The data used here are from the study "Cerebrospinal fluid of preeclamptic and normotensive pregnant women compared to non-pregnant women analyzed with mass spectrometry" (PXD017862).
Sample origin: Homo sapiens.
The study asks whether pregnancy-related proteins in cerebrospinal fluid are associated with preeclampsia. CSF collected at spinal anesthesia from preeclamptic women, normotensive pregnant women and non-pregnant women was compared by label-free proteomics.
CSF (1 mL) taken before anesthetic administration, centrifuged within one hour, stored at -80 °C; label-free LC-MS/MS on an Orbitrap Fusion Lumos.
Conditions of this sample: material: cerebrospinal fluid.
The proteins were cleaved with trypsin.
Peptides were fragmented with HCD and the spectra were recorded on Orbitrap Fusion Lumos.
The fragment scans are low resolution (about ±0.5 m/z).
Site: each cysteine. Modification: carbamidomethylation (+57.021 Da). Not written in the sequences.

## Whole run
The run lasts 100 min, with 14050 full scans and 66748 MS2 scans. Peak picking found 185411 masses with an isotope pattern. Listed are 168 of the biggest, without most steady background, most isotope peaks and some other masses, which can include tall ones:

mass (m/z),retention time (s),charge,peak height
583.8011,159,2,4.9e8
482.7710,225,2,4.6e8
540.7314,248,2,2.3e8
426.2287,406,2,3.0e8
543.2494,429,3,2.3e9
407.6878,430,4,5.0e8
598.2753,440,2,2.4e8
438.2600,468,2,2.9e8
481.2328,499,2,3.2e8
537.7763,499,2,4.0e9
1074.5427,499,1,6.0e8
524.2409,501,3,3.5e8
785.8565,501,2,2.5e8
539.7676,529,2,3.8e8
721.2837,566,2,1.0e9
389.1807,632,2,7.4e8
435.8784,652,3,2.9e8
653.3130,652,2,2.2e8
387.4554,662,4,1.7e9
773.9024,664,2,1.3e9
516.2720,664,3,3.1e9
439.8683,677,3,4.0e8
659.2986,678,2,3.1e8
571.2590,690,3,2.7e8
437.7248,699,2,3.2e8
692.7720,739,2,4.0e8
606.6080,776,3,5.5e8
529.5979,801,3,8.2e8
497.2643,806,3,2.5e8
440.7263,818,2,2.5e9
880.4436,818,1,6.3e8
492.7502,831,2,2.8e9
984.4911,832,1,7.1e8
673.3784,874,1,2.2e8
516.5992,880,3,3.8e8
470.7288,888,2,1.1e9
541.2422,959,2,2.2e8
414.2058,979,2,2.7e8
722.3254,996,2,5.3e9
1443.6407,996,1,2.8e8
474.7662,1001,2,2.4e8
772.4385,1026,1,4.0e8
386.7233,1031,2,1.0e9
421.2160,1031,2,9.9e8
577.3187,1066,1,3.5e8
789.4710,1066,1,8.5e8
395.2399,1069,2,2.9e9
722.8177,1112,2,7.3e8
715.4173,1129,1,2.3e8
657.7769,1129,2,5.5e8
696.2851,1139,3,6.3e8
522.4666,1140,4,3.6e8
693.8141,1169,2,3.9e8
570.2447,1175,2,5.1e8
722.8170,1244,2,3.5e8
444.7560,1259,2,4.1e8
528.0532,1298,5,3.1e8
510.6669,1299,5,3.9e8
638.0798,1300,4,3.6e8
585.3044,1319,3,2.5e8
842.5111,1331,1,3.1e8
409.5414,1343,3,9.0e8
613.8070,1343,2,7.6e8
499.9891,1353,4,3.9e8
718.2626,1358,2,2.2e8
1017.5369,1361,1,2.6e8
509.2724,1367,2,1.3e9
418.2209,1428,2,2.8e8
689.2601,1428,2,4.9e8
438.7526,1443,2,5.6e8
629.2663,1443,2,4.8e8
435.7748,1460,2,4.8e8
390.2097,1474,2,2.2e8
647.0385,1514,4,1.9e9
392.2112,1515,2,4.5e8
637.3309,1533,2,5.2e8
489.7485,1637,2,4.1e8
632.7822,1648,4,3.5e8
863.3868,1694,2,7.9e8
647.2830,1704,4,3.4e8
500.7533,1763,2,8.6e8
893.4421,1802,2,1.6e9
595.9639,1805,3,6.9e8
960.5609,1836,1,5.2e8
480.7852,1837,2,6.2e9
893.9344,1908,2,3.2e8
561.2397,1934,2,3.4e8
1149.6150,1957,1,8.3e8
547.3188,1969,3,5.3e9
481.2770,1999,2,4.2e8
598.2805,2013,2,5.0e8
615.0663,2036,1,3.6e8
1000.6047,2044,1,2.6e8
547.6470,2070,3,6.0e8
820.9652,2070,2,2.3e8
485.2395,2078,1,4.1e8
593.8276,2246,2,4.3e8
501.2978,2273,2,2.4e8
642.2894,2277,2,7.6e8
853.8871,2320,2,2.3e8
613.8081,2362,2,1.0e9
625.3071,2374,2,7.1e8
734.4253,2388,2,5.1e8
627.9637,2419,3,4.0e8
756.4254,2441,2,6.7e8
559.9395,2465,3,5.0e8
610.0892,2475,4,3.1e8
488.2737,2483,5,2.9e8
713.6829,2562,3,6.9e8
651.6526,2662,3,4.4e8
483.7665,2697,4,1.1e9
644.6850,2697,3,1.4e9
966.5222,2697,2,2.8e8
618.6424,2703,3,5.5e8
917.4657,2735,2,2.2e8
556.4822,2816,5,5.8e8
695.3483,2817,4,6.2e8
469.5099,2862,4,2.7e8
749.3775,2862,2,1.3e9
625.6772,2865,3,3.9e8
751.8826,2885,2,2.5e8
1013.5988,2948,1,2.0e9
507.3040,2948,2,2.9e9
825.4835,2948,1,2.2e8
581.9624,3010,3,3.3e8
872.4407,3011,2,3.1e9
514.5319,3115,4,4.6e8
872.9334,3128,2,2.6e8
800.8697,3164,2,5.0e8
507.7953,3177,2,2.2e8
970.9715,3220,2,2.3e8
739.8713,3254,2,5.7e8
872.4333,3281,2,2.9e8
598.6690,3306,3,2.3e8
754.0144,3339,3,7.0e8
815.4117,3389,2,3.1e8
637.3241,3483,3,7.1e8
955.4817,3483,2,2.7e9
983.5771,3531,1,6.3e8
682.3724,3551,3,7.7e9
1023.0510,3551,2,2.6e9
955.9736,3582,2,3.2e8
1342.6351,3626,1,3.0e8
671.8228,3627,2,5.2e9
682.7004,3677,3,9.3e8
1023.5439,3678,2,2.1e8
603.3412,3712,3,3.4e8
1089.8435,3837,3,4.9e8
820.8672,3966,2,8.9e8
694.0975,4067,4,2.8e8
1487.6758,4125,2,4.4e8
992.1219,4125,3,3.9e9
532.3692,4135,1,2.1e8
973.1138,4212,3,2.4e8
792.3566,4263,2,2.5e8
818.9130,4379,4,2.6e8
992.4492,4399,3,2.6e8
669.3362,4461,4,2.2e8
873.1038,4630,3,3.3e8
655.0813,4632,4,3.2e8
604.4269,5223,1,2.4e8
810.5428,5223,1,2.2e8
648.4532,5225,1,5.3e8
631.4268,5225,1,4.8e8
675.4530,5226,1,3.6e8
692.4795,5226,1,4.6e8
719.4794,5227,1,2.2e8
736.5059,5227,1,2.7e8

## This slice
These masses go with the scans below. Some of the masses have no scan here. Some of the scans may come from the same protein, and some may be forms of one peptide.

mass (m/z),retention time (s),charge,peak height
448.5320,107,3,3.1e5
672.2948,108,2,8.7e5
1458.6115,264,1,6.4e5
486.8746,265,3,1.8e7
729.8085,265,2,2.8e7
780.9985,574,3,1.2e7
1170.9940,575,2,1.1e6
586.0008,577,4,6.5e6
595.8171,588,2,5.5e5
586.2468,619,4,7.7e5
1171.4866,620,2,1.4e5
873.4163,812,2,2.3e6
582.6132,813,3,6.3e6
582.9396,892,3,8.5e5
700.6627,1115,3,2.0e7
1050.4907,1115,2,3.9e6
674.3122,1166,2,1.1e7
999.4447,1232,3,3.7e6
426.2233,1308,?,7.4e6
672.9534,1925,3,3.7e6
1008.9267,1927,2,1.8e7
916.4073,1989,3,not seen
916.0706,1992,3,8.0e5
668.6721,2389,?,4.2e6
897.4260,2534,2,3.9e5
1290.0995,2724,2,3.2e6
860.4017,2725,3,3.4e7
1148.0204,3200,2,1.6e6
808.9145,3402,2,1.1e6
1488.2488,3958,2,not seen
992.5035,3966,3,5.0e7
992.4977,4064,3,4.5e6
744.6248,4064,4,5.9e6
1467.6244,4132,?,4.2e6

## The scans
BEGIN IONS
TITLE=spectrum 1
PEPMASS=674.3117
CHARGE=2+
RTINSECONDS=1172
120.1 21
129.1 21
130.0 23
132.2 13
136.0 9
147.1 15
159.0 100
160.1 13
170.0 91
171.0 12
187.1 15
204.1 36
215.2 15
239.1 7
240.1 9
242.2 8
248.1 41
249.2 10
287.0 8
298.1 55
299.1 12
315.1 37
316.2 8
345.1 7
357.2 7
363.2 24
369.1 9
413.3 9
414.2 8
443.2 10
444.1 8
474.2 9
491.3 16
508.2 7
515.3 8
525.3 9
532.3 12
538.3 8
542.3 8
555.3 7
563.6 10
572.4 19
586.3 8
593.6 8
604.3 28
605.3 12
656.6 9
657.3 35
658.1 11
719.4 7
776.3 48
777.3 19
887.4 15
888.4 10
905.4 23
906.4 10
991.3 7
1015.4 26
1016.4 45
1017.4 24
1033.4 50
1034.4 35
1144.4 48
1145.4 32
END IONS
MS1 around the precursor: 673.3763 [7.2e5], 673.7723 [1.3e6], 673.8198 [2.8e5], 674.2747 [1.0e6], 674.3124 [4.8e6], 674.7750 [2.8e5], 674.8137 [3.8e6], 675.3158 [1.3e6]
Annotated peaks:
  129.1 y1-H2O
  130.0 y1-NH3
  147.1 y1
  248.1 y2
  298.1 b2-NH3
  315.1 b2
  345.1 y3-H2O
  363.2 y3
  443.2 b3
  474.2 y4-NH3
  491.3 y4
  508.2 y9-H2O^2
  555.3 b4-NH3
  586.3 y5-H2O
  604.3 y5
  605.3 y5 isotope
  719.4 y6
  776.3 y7
  777.3 y7 isotope
  887.4 y8-H2O
  888.4 y8-H2O isotope
  905.4 y8
  906.4 y8 isotope
  1015.4 y9-H2O
  1033.4 y9
  1034.4 y9 isotope
  1144.4 y10-NH3
  1145.4 y10-NH3 isotope
Candidate: WQQQ(deam)GDLQDTK
Match probability: 0.95
Source protein: Secretogranin-1 (CHGB, P05060)

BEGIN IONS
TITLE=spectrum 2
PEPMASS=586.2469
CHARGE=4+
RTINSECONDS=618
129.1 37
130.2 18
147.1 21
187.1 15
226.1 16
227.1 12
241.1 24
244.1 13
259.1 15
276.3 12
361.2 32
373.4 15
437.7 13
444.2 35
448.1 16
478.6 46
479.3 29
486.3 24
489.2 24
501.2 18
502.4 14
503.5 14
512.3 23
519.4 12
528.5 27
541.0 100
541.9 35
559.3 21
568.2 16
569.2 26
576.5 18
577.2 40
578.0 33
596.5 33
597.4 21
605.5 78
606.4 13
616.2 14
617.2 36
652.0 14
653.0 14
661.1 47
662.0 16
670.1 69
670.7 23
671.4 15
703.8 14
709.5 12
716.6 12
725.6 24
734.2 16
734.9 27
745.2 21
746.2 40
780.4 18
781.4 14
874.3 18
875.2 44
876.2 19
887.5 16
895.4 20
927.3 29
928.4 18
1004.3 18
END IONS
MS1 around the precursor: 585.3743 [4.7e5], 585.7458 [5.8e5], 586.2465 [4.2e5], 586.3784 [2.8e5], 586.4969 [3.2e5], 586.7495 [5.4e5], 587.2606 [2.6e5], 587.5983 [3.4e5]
Annotated peaks:
  361.2 y3
  373.4 b6^2
  437.7 b7^2
  489.2 y4
  501.2 b4
  541.0 y9^2
  576.5 y14^3
  605.5 y10^2
  616.2 b5
  617.2 y5
  670.1 y11^2
  734.9 y12^2
  745.2 b6
  780.4 y6
  874.3 b7
  895.4 y7
  927.3 b15^2
Candidate: SQREDEEEEEGEN(deam)YQKGER
Match probability: 0.65
Next best: SQREDEEEEEGENYQ(deam)KGER, 0.10; SQ(deam)REDEEEEEGENYQKGER, 0.10
Source protein: Secretogranin-1 (CHGB, P05060)

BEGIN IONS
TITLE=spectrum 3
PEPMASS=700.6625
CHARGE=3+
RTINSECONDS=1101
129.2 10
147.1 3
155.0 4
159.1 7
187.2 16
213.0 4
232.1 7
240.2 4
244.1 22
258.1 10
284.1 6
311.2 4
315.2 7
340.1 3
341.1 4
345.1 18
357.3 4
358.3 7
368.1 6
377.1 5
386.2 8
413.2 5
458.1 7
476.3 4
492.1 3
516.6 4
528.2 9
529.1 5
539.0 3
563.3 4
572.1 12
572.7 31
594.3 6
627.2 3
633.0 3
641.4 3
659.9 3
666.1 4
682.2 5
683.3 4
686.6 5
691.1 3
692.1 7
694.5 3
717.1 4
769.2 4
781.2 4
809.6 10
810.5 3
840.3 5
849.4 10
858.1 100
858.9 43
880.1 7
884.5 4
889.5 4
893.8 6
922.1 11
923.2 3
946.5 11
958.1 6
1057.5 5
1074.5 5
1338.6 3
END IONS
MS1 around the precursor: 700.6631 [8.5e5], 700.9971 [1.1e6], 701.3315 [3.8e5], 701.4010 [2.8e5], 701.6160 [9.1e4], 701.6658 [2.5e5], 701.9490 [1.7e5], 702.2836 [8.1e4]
Annotated peaks:
  129.2 y1-H2O
  147.1 y1
  159.1 a2
  187.2 b2
  240.2 b3-H2O
  258.1 b3
  315.2 b4
  368.1 b5-H2O
  377.1 y3
  386.2 b5
  563.3 y5
  572.7 y16^3
  594.3 y11^2
  809.6 y15^2
  849.4 y16-NH3^2 or y16-H2O^2
  858.1 y16^2
  889.5 y8
  922.1 y18^2
  946.5 y9
  1057.5 y10-NH3
  1074.5 y10
Candidate: GEAGAPGEEDIQGPTKADTEK
Match probability: 0.99
Source protein: Secretogranin-1 (CHGB, P05060)

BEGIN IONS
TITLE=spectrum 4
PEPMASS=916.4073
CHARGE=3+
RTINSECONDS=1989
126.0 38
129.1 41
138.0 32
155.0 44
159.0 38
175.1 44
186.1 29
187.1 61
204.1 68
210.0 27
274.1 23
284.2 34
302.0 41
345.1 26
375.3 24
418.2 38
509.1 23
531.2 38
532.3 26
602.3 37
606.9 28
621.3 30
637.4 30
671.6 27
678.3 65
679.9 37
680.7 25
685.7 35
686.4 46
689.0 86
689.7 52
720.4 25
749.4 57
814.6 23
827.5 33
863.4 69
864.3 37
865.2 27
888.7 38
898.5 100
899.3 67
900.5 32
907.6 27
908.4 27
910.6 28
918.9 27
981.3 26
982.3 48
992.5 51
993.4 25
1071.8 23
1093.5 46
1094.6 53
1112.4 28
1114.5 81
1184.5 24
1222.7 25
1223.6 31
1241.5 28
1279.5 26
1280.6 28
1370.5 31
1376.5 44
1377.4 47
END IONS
Annotated peaks:
  159.0 a2
  175.1 y1
  187.1 b2
  274.1 a3
  302.0 b3
  375.3 y6^2
  418.2 y3
  509.1 b14^3
  531.2 y4
  621.3 b11^2
  678.3 y5
  685.7 b12^2
  689.0 y12^2
  749.4 y6
  827.5 b15^2
  981.3 b9-H2O
  982.3 b9-NH3
  992.5 y8
  993.4 y8 isotope
  1071.8 y18^2
  1093.5 y9
  1112.4 b10
  1223.6 y21^2 or b11-H2O
  1241.5 b11
  1279.5 y11
  1280.6 y22^2
  1370.5 b12
  1376.5 y12
  1377.4 y12 isotope
Candidate: GEDSSEEKHLEEPGETQN(deam)AFLNER isolated at M+1
Match probability: 0.65
Next best: GEDSSEEKHLEEPGETQ(deam)NAFLNER isolated at M+1, 0.20
Source protein: Secretogranin-1 (CHGB, P05060)

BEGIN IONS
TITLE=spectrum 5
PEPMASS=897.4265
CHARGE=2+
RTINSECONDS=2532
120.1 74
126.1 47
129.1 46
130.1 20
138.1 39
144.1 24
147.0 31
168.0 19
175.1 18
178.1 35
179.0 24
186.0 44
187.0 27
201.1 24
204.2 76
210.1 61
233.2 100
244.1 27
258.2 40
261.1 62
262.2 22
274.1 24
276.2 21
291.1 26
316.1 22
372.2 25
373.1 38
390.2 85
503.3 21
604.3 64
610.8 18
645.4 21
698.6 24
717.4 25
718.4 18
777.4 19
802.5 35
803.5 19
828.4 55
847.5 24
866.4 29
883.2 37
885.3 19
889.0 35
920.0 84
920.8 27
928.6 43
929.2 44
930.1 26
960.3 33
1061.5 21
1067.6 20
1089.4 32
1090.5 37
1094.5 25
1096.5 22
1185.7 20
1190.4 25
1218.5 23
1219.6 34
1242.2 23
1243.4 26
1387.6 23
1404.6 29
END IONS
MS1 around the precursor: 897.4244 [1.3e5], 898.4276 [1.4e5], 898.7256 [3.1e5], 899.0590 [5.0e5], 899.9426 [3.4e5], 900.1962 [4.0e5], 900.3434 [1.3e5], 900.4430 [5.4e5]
Annotated peaks:
  129.1 y1-H2O
  147.0 y1
  233.2 a2
  261.1 b2
  276.2 y2
  372.2 b3-H2O or y3-H2O
  390.2 y3 or b3
  503.3 y4
  604.3 y5
  717.4 y6
  960.3 y8
  1089.4 y9
  1190.4 b10
  1218.5 y10
  1387.6 b12-NH3 or y12-NH3
  1404.6 y12 or b12
Candidate: FLEGEEENELTLNEK
Match probability: 0.99
Source protein: Secretogranin-1 (CHGB, P05060)

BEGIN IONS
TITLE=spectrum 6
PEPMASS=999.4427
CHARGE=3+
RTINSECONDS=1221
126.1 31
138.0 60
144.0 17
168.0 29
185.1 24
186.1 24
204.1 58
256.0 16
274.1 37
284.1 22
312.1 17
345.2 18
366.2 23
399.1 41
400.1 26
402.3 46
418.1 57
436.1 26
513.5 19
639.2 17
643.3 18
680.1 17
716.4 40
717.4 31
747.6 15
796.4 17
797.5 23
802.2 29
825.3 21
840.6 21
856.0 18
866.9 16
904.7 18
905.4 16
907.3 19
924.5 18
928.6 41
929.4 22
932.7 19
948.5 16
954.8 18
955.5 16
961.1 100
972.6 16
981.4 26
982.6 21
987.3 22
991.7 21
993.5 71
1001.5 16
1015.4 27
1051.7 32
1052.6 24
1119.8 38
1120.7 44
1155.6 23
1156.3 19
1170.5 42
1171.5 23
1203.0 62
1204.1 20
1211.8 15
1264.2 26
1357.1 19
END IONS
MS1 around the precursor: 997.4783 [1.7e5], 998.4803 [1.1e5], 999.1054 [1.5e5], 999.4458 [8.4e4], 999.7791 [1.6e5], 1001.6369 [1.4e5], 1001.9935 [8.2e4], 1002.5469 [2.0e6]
Annotated peaks:
  185.1 a2
  256.0 a3
  284.1 b3
  345.2 y3
  399.1 b4
  402.3 y4
  643.3 y6
  928.6 y28^3
  961.1 y29^3
  981.4 b21-H2O^2
  987.3 y20^2
  993.5 precursor-H2O^3
  1051.7 y21^2
  1119.8 b23^2 or y22^2
  1155.6 y23^2
  1170.5 y11
  1171.5 y11 isotope
Candidate: DPADASEAHESSSRGEAGAPGEEDIQGPTK isolated at M+1
Match probability: 0.30
Next best: another sequence or form, 0.70
Source protein: Secretogranin-1 (CHGB, P05060), if the peptide is right

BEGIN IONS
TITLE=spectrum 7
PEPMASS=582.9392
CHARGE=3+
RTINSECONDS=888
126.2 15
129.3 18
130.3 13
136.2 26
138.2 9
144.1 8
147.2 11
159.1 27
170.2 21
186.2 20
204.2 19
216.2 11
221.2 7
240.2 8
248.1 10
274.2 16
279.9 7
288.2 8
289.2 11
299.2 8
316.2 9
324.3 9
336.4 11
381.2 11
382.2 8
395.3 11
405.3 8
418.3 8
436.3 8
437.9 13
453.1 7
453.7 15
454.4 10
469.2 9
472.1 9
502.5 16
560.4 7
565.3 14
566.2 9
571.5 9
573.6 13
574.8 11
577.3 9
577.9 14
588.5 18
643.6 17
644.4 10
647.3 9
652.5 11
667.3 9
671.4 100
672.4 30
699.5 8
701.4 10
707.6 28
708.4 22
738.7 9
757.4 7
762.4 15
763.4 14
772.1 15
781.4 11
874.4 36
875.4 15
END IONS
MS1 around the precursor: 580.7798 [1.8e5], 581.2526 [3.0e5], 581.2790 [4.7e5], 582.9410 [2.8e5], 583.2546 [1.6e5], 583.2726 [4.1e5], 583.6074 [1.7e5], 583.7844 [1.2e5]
Annotated peaks:
  159.1 imm. W
  288.2 a2
  289.2 y2
  299.2 b2-NH3
  316.2 b2
  324.3 y5^2
  418.3 y3
  502.5 y8^2
  588.5 y10^2
  647.3 y5
  652.5 y11^2
  762.4 y6
Candidate: WQ(deam)QQGDLQDTKENR
Match probability: 0.95
Source protein: Secretogranin-1 (CHGB, P05060)

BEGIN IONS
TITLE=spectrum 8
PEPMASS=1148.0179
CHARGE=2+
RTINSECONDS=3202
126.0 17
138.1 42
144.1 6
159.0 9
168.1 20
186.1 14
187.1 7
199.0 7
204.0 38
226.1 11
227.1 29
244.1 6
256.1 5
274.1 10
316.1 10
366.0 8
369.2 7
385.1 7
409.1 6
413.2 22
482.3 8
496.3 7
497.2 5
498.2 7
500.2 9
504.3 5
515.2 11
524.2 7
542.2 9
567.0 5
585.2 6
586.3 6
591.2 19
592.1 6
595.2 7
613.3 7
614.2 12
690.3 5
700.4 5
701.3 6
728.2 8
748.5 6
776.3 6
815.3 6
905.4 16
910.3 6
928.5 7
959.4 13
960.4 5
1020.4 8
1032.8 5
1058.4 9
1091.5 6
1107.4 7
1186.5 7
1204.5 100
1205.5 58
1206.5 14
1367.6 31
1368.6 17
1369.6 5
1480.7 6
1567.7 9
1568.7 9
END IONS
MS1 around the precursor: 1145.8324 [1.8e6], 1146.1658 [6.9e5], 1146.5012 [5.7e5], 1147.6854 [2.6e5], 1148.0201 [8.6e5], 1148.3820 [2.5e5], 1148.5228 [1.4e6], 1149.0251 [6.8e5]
Annotated peaks:
  316.1 b3
  385.1 a4
  413.2 b4
  504.3 y4
  524.2 b5-H2O
  542.2 b5
  591.2 y5
  592.1 y5 isotope
  690.3 y6
  700.4 a6
  728.2 b6
  815.3 b7
  905.4 y8
  910.3 b8-H2O
  928.5 b8
  1020.4 y9
  1091.5 b9
  1107.4 y10
  1186.5 y11-H2O
  1204.5 y11
  1205.5 y11 isotope
  1367.6 y12
  1368.6 y12 isotope
  1480.7 y13
  1567.7 y14
  1568.7 y14 isotope
Candidate: ADEPQ(deam)WSLYPSDSQVSEEVK
Match probability: 0.99
Source protein: Secretogranin-1 (CHGB, P05060)

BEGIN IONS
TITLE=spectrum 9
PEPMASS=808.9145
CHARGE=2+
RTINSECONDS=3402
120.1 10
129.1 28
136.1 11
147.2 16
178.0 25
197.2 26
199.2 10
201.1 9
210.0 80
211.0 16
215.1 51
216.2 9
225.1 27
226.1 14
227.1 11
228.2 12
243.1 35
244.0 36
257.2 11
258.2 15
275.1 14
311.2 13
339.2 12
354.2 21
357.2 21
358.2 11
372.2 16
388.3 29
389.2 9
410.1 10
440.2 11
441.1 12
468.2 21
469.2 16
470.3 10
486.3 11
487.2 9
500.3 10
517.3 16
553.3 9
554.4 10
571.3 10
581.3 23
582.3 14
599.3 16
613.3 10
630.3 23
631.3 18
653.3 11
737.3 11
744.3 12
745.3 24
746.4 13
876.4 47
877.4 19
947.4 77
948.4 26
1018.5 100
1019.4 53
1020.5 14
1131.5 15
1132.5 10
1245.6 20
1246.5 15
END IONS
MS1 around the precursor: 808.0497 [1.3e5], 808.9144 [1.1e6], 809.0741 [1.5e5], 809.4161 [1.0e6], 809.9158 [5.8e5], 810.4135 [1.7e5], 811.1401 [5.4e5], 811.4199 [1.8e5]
Annotated peaks:
  129.1 y1-H2O
  147.2 y1
  215.1 a2
  225.1 b2-H2O
  243.1 b2
  257.2 y2-H2O
  275.1 y2
  354.2 b3-H2O
  372.2 b3
  388.3 y3
  389.2 y3 isotope
  468.2 b4-H2O
  486.3 b4
  517.3 y4
  571.3 a5
  581.3 b5-H2O
  599.3 b5
  613.3 y5-NH3
  630.3 y5
  653.3 b6-NH3
  744.3 y13^2
  745.3 y6
  746.4 y6 isotope
  876.4 y7
  877.4 y7 isotope
  947.4 y8
  948.4 y8 isotope
  1018.5 y9
  1019.4 y9 isotope
  1131.5 y10
  1132.5 y10 isotope
  1245.6 y11
  1246.5 y11 isotope
Candidate: ELENLAAMDLELQK
Match probability: 0.99
Source protein: Secretogranin-1 (CHGB, P05060)

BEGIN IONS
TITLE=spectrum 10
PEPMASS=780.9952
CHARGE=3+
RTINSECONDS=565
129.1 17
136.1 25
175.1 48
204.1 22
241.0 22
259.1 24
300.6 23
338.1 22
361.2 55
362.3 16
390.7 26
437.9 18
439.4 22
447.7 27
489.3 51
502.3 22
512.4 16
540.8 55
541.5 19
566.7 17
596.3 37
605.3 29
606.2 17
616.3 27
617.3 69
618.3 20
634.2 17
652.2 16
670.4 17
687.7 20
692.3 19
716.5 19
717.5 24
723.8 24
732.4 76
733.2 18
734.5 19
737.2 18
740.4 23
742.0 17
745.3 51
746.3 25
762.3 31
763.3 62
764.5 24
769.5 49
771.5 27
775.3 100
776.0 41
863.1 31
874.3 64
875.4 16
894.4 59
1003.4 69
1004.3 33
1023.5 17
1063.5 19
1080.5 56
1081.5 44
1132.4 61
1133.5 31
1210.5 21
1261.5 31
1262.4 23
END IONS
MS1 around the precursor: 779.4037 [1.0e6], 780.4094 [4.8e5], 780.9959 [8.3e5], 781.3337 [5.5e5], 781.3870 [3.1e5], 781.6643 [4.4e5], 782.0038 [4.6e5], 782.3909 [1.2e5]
Annotated peaks:
  136.1 imm. Y
  175.1 y1
  361.2 y3
  362.3 y3 isotope
  390.7 y6^2
  437.9 b7^2
  447.7 y7^2
  489.3 y4
  502.3 b8^2
  512.4 y8^2
  540.8 y9^2
  566.7 b9^2
  605.3 y10^2
  616.3 b5
  617.3 y5
  618.3 y5 isotope
  734.5 y12^2
  745.3 b6
  746.3 b6 isotope
  775.3 precursor-H2O^3
  863.1 b14^2
  874.3 b7
  875.4 b7 isotope
  894.4 y7
  1003.4 b8
  1004.3 b8 isotope
  1023.5 y8
  1063.5 y17^2 or y9-NH3
  1080.5 y9
  1081.5 y9 isotope
  1132.4 b9
  1133.5 b9 isotope
  1261.5 b10
  1262.4 b10 isotope
Candidate: SQREDEEEEEGENYQKGER
Match probability: 0.99
Source protein: Secretogranin-1 (CHGB, P05060)

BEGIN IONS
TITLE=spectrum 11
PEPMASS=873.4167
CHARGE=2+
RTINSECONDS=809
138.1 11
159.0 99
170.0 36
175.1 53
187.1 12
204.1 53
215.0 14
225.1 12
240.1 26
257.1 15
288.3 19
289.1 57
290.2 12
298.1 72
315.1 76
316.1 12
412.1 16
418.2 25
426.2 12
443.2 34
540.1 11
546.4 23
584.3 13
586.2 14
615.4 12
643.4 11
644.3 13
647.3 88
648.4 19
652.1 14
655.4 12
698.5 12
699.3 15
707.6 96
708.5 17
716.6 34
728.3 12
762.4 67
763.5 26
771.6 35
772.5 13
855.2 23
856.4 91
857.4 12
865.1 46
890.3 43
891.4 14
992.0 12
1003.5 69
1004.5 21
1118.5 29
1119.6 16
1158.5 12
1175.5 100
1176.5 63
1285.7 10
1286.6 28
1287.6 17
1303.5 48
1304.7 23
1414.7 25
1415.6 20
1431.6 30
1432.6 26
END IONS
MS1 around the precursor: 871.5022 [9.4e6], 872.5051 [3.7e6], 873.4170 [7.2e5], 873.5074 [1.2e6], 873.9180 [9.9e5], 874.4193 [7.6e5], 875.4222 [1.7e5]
Compared with scan 7, the neutral mass is about 0.98 Da lighter. The peaks in common include scan 7's y2, y3, y5 and y6.
Annotated peaks:
  175.1 y1
  289.1 y2
  298.1 b2-NH3
  315.1 b2
  418.2 y3
  426.2 b3-NH3
  443.2 b3
  546.4 y4
  643.4 y11-H2O^2
  647.3 y5
  648.4 y5 isotope
  716.6 y12^2
  762.4 y6
  763.5 y6 isotope
  856.4 b7
  857.4 b7 isotope
  890.3 y7
  891.4 y7 isotope
  1003.5 y8
  1004.5 y8 isotope
  1118.5 y9
  1119.6 y9 isotope
  1158.5 y10-NH3
  1175.5 y10
  1176.5 y10 isotope
  1285.7 y11-H2O
  1286.6 y11-NH3
  1287.6 y11-NH3 isotope
  1303.5 y11
  1304.7 y11 isotope
  1414.7 y12-NH3
  1415.6 y12-NH3 isotope
  1431.6 y12
  1432.6 y12 isotope
Candidate: WQQQGDLQDTKENR
Match probability: 0.99
Source protein: Secretogranin-1 (CHGB, P05060)

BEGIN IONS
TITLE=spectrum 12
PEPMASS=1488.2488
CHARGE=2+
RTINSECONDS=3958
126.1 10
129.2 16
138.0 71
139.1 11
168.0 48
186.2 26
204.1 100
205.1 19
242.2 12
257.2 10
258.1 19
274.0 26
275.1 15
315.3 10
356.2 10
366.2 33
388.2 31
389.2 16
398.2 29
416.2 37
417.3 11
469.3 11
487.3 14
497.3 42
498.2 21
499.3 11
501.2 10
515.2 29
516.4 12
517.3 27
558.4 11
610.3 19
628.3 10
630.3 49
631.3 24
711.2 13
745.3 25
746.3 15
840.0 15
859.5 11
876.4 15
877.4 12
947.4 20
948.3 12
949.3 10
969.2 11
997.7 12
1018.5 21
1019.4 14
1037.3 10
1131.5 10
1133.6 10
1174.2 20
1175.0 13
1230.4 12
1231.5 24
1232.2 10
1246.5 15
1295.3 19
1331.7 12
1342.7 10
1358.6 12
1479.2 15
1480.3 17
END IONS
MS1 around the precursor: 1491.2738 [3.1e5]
Annotated peaks:
  258.1 y2-NH3
  275.1 y2
  388.2 y3
  398.2 b4-H2O
  416.2 b4
  417.3 b4 isotope
  487.3 a5
  497.3 b5-H2O
  515.2 b5
  517.3 y4
  610.3 b6-H2O
  628.3 b6
  630.3 y5
  631.3 y5 isotope
  711.2 b7-H2O
  745.3 y6
  746.3 y6 isotope
  876.4 y7
  947.4 y8
  948.3 y8 isotope
  1018.5 y9
  1019.4 y9 isotope
  1131.5 y10
  1174.2 y20^2
  1358.6 b12
Candidate: ADQTVLTEDEKKELENLAAMDLELQK isolated at M+1
Match probability: 0.60
Next best: ADQTVLTEDEKKELEN(deam)LAAMDLELQK, 0.30
Source protein: Secretogranin-1 (CHGB, P05060)

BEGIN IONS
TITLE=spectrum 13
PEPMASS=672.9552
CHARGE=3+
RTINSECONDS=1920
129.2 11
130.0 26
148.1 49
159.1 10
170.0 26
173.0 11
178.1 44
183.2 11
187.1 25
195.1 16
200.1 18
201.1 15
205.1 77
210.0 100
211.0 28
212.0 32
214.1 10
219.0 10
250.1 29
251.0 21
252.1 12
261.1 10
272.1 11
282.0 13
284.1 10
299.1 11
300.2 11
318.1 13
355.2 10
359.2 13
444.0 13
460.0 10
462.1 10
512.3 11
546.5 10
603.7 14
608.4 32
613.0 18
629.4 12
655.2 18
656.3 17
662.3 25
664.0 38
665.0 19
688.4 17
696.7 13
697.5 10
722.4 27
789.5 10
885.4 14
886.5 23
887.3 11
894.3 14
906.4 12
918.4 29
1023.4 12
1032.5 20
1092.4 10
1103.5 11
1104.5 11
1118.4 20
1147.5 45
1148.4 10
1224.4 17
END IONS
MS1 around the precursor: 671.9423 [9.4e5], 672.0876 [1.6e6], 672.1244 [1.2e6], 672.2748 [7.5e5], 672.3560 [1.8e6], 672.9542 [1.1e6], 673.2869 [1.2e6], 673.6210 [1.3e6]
Annotated peaks:
  130.0 y1-H2O
  148.1 y1
  187.1 y2-H2O
  195.1 b2
  205.1 y2
  318.1 y3
  512.3 b9^2
  603.7 b11-H2O^2
  613.0 b11^2
  662.3 b12^2
  894.3 b8
  1023.4 b9
  1092.4 b10-H2O
  1224.4 b11
Candidate: GHPQEESEESNVSMASLGE
Match probability: 0.99
Source protein: Secretogranin-1 (CHGB, P05060)

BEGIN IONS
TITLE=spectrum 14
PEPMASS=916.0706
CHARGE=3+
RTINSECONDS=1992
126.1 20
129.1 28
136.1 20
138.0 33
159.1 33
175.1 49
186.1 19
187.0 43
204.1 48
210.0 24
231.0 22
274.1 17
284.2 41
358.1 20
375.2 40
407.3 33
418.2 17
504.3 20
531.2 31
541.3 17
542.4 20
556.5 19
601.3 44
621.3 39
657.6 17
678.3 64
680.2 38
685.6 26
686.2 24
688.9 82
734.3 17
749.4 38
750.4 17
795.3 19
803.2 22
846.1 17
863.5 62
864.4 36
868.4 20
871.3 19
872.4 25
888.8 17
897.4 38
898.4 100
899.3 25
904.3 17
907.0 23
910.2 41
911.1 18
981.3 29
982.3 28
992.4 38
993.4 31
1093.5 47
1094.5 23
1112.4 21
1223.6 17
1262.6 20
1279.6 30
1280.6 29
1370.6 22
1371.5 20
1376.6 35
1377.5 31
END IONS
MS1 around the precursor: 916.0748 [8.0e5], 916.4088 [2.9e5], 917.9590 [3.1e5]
Annotated peaks:
  159.1 a2
  175.1 y1
  187.0 b2
  274.1 a3
  375.2 y6^2
  418.2 y3
  531.2 y4
  621.3 b11^2
  678.3 y5
  685.6 b12^2
  688.9 y12^2
  734.3 b13^2 or b7
  749.4 y6
  750.4 y6 isotope
  863.5 y7
  864.4 y7 isotope
  910.2 precursor-H2O^3
  981.3 b9-H2O
  992.4 y8
  1093.5 y9
  1112.4 b10
  1223.6 y21^2 or b11-H2O
  1262.6 y11-NH3
  1279.6 y11
  1370.6 b12
  1371.5 b12 isotope
  1376.6 y12
  1377.5 y12 isotope
Candidate: GEDSSEEKHLEEPGETQ(deam)NAFLNER
Match probability: 0.65
Next best: GEDSSEEKHLEEPGETQN(deam)AFLNER, 0.35
Source protein: Secretogranin-1 (CHGB, P05060)

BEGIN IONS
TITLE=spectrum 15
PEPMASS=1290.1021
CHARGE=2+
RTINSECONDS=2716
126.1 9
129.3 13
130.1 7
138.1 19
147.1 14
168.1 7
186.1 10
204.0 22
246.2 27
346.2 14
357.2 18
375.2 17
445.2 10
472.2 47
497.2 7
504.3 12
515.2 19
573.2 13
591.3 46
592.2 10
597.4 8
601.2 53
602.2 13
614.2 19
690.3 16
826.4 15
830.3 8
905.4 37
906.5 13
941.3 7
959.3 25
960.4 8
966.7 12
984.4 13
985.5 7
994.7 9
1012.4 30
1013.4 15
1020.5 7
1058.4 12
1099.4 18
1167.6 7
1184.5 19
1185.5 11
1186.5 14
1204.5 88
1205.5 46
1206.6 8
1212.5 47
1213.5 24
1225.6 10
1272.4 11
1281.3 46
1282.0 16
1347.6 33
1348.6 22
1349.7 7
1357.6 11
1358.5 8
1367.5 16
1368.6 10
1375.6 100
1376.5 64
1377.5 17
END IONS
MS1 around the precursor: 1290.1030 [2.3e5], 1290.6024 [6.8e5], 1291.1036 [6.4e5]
Compared with scan 8, this peptide measures about 284.17 Da heavier. Shared peaks include scan 8's y4, y5, y6, y8, y9, y11 and y12. Shifted by that mass: that scan's b5 to 826.4 (b7 here), b6 to 1012.4 (b8 here), b7 to 1099.4 (b9 here), b8 to 1212.5 (b10 here), b9 to 1375.6 (b11 here).
Annotated peaks:
  147.1 y1
  246.2 y2
  357.2 b3
  375.2 y3
  472.2 b4
  504.3 y4
  573.2 a5 or y5-H2O
  591.3 y5
  592.2 y5 isotope
  601.2 b5
  602.2 b5 isotope
  690.3 y6
  826.4 b7
  905.4 y8
  906.5 y8 isotope
  941.3 y16^2
  984.4 a8
  1012.4 b8
  1013.4 b8 isotope
  1020.5 y9
  1099.4 b9
  1167.6 b20^2
  1184.5 a10
  1186.5 y11-H2O
  1204.5 y11
  1205.5 y11 isotope
  1212.5 b10
  1213.5 b10 isotope
  1225.6 y21^2
  1281.3 precursor-H2O^2
  1357.6 b11-H2O
  1367.5 y12
  1368.6 y12 isotope
  1375.6 b11
  1376.5 b11 isotope
Candidate: ERADEPQWSLYPSDSQVSEEVK
Match probability: 0.99
Source protein: Secretogranin-1 (CHGB, P05060)

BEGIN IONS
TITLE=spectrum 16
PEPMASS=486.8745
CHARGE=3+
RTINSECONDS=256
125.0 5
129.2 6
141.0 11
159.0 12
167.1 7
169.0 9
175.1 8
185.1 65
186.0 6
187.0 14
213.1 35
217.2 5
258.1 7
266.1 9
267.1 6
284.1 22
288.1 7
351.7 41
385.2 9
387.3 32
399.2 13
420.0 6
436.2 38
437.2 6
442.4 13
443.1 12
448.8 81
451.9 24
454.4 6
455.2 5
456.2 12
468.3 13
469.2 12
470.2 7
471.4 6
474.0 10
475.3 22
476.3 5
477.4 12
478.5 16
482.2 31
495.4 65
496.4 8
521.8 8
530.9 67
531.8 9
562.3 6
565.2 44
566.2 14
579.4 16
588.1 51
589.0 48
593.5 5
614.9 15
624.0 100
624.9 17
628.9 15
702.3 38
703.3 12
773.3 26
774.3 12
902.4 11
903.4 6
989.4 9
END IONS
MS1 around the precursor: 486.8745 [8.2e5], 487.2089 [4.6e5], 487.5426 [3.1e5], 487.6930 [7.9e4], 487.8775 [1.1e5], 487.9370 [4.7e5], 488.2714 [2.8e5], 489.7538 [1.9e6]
Annotated peaks:
  175.1 y1
  185.1 a2
  213.1 b2
  266.1 b3-H2O
  284.1 b3
  351.7 y6^2
  387.3 y7^2
  399.2 b4
  436.2 y4
  437.2 y4 isotope
  448.8 y13^3
  451.9 y8^2
  495.4 y9^2
  521.8 y10-H2O^2
  530.9 y10^2
  565.2 y5
  566.2 y5 isotope
  579.4 y11-H2O^2
  588.1 y11^2
  614.9 y12-H2O^2
  624.0 y12^2
  702.3 y6
  703.3 y6 isotope
  773.3 y7
  774.3 y7 isotope
  902.4 y8
  903.4 y8 isotope
  989.4 y9
Candidate: DPADASEAHESSSR
Match probability: 0.99
Source protein: Secretogranin-1 (CHGB, P05060)

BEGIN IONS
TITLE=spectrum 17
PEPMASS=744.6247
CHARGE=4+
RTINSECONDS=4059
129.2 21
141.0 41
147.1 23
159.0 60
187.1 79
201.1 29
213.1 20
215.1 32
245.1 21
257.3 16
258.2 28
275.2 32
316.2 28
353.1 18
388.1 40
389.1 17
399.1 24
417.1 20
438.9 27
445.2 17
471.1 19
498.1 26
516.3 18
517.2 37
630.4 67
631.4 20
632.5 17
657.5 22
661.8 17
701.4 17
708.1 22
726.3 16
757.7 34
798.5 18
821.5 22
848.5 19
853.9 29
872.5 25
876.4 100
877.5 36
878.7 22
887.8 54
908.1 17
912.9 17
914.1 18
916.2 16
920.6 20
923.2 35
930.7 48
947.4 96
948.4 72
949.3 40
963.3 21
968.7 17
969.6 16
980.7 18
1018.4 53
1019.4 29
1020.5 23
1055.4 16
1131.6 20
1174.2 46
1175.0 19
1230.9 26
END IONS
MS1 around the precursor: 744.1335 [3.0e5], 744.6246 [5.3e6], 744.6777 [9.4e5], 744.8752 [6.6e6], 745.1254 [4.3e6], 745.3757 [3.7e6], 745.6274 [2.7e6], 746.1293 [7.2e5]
Relative to scan 9, the neutral mass is about 1358.66 Da heavier. Shared peaks include scan 9's y2, y3, y4, y5, y7, y8, y9 and y10.
Annotated peaks:
  147.1 y1
  159.0 a2
  187.1 b2
  258.2 y2-NH3
  275.2 y2
  316.2 b3
  388.1 y3
  399.1 b4-H2O
  417.1 b4
  438.9 y7^2
  498.1 b5-H2O
  516.3 b5
  517.2 y4
  630.4 y5
  631.4 y5 isotope
  853.9 y22^3
  876.4 y7
  877.5 y7 isotope
  887.8 y23^3
  914.1 b16-H2O^2
  923.2 b16^2
  930.7 y24^3
  947.4 y8
  948.4 y8 isotope
  1018.4 y9
  1019.4 y9 isotope
  1131.6 y10
  1174.2 y20^2
  1230.9 y21^2
Candidate: ADQ(deam)TVLTEDEKKELENLAAMDLELQK
Match probability: 0.98
Source protein: Secretogranin-1 (CHGB, P05060)

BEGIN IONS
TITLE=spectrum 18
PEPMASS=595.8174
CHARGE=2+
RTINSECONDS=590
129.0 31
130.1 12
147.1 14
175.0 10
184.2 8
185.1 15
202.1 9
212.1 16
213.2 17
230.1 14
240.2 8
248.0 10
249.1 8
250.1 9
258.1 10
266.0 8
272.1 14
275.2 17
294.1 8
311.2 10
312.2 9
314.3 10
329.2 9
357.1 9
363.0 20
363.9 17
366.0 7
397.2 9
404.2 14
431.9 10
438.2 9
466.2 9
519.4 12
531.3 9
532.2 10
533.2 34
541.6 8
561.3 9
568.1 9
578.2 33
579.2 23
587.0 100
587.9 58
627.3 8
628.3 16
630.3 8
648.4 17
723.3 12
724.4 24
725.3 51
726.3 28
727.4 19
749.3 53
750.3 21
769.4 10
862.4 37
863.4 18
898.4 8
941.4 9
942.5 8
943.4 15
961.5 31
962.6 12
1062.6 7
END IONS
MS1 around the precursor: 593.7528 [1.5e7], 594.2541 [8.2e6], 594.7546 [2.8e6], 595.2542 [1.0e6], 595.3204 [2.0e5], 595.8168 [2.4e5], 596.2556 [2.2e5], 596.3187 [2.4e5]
Annotated peaks:
  129.0 y1-H2O
  147.1 y1
  202.1 a2
  212.1 b2-H2O
  230.1 b2
  258.1 y2-NH3
  275.2 y2
  311.2 b3-H2O
  329.2 b3
  366.0 y6-H2O^2
  404.2 y3
  431.9 y7^2
  519.4 y4
  587.0 precursor-H2O^2
  648.4 y5
  749.3 y6
  750.3 y6 isotope
  769.4 b7-H2O
  862.4 y7
  863.4 y7 isotope
  898.4 b8-H2O
  961.5 y8
  962.6 y8 isotope
  1062.6 y9
Candidate: QTVLTEDEKK
Match probability: 0.99
Source protein: Secretogranin-1 (CHGB, P05060)

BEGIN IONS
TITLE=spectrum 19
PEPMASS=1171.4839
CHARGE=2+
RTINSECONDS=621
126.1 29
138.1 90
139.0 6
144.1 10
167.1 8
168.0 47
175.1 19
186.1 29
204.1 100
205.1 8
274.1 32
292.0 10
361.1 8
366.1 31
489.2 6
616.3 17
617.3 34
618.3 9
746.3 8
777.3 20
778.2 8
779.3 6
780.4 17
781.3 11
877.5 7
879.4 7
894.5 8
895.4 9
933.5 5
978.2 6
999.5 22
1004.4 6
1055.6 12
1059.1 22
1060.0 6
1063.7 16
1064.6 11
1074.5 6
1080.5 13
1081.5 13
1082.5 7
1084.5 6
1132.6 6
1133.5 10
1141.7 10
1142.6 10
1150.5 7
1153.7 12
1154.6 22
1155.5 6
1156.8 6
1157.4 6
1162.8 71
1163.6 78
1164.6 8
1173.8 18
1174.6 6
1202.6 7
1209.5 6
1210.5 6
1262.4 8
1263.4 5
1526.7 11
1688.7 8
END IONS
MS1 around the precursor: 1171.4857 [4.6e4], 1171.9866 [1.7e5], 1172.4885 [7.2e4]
Against scan 10, the neutral mass is about 0.99 Da heavier. Recurring here: that scan's y1, y3, y4, y5, y7 and y9.
Annotated peaks:
  175.1 y1
  361.1 y3
  489.2 y4
  617.3 y5
  618.3 y5 isotope
  746.3 b6
  780.4 y6
  781.3 y6 isotope
  877.5 y7-NH3
  894.5 y7
  1004.4 b8
  1063.7 y17^2
  1080.5 y9
  1084.5 b18^2
  1133.5 b9
  1162.8 precursor-H2O^2
  1209.5 y10
  1210.5 y10 isotope
  1262.4 b10
  1263.4 b10 isotope
Candidate: SQ(deam)REDEEEEEGENYQKGER
Match probability: 0.50
Next best: another sequence or form, 0.50
Source protein: Secretogranin-1 (CHGB, P05060), if the peptide is right

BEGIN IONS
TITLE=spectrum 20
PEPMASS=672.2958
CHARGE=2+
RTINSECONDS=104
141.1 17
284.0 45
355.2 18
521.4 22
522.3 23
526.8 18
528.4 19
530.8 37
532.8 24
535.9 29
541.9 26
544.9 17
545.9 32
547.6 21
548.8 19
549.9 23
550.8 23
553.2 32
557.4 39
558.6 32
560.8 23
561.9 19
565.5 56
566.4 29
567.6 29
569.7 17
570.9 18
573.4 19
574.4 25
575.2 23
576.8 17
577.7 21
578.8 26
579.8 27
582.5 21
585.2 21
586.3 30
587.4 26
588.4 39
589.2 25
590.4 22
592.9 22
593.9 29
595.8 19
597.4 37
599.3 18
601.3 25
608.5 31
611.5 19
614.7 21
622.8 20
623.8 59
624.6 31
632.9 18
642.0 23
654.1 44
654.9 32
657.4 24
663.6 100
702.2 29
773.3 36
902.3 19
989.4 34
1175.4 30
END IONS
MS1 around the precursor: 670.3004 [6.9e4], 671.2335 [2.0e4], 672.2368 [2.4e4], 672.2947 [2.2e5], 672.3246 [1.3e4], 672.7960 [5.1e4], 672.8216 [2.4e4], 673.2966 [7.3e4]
Against scan 16, the neutral mass is about 115.02 Da lighter. The peaks in common include that scan's y6, y7, y8, y9, y10^2, y11^2 and y12^2. Moved by the same mass: scan 16's b4 to 284.0 (b3 here).
Annotated peaks:
  141.1 a2
  284.0 b3
  355.2 b4
  530.8 y10^2
  588.4 y11^2
  623.8 y12^2
  663.6 precursor-H2O^2
  702.2 y6
  773.3 y7
  902.3 y8
  989.4 y9
  1175.4 y11
Candidate: PADASEAHESSSR
Match probability: 0.99
Source protein: Secretogranin-1 (CHGB, P05060)

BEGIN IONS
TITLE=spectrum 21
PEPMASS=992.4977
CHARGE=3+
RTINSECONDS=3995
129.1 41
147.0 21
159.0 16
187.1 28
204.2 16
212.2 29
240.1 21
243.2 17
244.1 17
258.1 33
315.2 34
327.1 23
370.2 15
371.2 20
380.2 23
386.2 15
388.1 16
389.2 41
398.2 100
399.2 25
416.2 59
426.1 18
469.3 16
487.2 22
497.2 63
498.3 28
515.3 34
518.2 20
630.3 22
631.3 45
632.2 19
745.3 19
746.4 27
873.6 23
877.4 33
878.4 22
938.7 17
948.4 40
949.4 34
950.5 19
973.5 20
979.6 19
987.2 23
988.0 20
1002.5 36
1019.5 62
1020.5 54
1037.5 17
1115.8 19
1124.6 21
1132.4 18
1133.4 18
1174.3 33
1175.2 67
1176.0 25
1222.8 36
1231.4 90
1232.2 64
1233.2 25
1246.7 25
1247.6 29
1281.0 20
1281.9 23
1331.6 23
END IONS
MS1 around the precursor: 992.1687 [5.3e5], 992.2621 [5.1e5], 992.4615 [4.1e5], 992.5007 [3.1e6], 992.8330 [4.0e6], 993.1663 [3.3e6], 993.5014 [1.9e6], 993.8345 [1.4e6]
The same neutral mass as scan 17, in a different charge state. A modification may sit on another residue here, which would move the fragments between the two sites. Shared peaks include that scan's b2, y1, y20^2 and y21^2.
Annotated peaks:
  129.1 y1-H2O
  147.0 y1
  159.0 a2
  187.1 b2
  258.1 y2-H2O or b5^2
  315.2 b3
  371.2 y3-H2O
  388.1 a4
  389.2 y3
  398.2 b4-H2O
  399.2 b4-H2O isotope
  416.2 b4
  487.2 a5 or b9^2
  515.3 b5
  518.2 y4
  631.3 y5
  632.2 y5 isotope
  745.3 y13^2
  746.4 y6
  873.6 y15^2
  877.4 y7
  878.4 y7 isotope
  948.4 y8
  973.5 b9
  1002.5 y17^2
  1019.5 y9
  1115.8 b20^2
  1174.3 y20^2
  1231.4 y21^2
  1246.7 y11
  1281.0 y22^2
  1331.6 y23^2
Candidate: ADQTVLTEDEKKELENLAAMDLELQ(deam)K
Match probability: 0.98
Source protein: Secretogranin-1 (CHGB, P05060)

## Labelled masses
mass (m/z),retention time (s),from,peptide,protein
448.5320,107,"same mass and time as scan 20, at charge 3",PADASEAHESSSR,CHGB
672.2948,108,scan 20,PADASEAHESSSR,CHGB
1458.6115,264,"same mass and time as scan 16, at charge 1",DPADASEAHESSSR,CHGB
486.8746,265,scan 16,DPADASEAHESSSR,CHGB
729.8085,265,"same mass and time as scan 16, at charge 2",DPADASEAHESSSR,CHGB
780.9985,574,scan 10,SQREDEEEEEGENYQKGER,CHGB
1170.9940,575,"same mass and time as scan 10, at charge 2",SQREDEEEEEGENYQKGER,CHGB
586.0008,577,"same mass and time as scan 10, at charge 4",SQREDEEEEEGENYQKGER,CHGB
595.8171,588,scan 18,QTVLTEDEKK,CHGB
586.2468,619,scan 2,SQREDEEEEEGEN(deam)YQKGER (site uncertain),CHGB
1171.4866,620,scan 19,SQ(deam)REDEEEEEGENYQKGER (uncertain),"CHGB, if the peptide is right"
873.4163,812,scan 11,WQQQGDLQDTKENR,CHGB
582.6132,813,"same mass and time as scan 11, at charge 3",WQQQGDLQDTKENR,CHGB
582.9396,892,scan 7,WQ(deam)QQGDLQDTKENR,CHGB
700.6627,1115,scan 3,GEAGAPGEEDIQGPTKADTEK,CHGB
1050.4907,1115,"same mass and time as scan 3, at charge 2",GEAGAPGEEDIQGPTKADTEK,CHGB
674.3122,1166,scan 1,WQQQ(deam)GDLQDTK,CHGB
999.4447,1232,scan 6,DPADASEAHESSSRGEAGAPGEEDIQGPTK isolated at M+1 (only a guess),"CHGB, if the peptide is right"
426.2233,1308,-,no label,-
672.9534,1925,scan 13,GHPQEESEESNVSMASLGE,CHGB
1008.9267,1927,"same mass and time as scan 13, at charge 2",GHPQEESEESNVSMASLGE,CHGB
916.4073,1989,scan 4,GEDSSEEKHLEEPGETQN(deam)AFLNER isolated at M+1 (uncertain),CHGB
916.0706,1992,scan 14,GEDSSEEKHLEEPGETQ(deam)NAFLNER (site uncertain),CHGB
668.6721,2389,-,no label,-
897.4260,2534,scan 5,FLEGEEENELTLNEK,CHGB
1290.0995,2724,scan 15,ERADEPQWSLYPSDSQVSEEVK,CHGB
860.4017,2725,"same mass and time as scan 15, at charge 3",ERADEPQWSLYPSDSQVSEEVK,CHGB
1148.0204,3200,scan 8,ADEPQ(deam)WSLYPSDSQVSEEVK,CHGB
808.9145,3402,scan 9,ELENLAAMDLELQK,CHGB
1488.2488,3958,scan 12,ADQTVLTEDEKKELENLAAMDLELQK isolated at M+1 (uncertain),CHGB
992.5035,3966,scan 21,ADQTVLTEDEKKELENLAAMDLELQ(deam)K,CHGB
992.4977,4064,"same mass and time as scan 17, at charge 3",ADQ(deam)TVLTEDEKKELENLAAMDLELQK,CHGB
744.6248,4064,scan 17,ADQ(deam)TVLTEDEKKELENLAAMDLELQK,CHGB
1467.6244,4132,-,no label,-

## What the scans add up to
- Scans 1, 2, 3, 4, 5, 7, 8, 9, 10, 11, 12, 13, 14, 15, 16, 17, 18, 20 and 21: 14 peptides of Secretogranin-1 (CHGB, P05060). These scans cover residues 88-122, 132-153, 160-202, 305-323, 483-496, 546-560 and 643-668 of its 677 residues. Scans 6 and 19 may belong here too.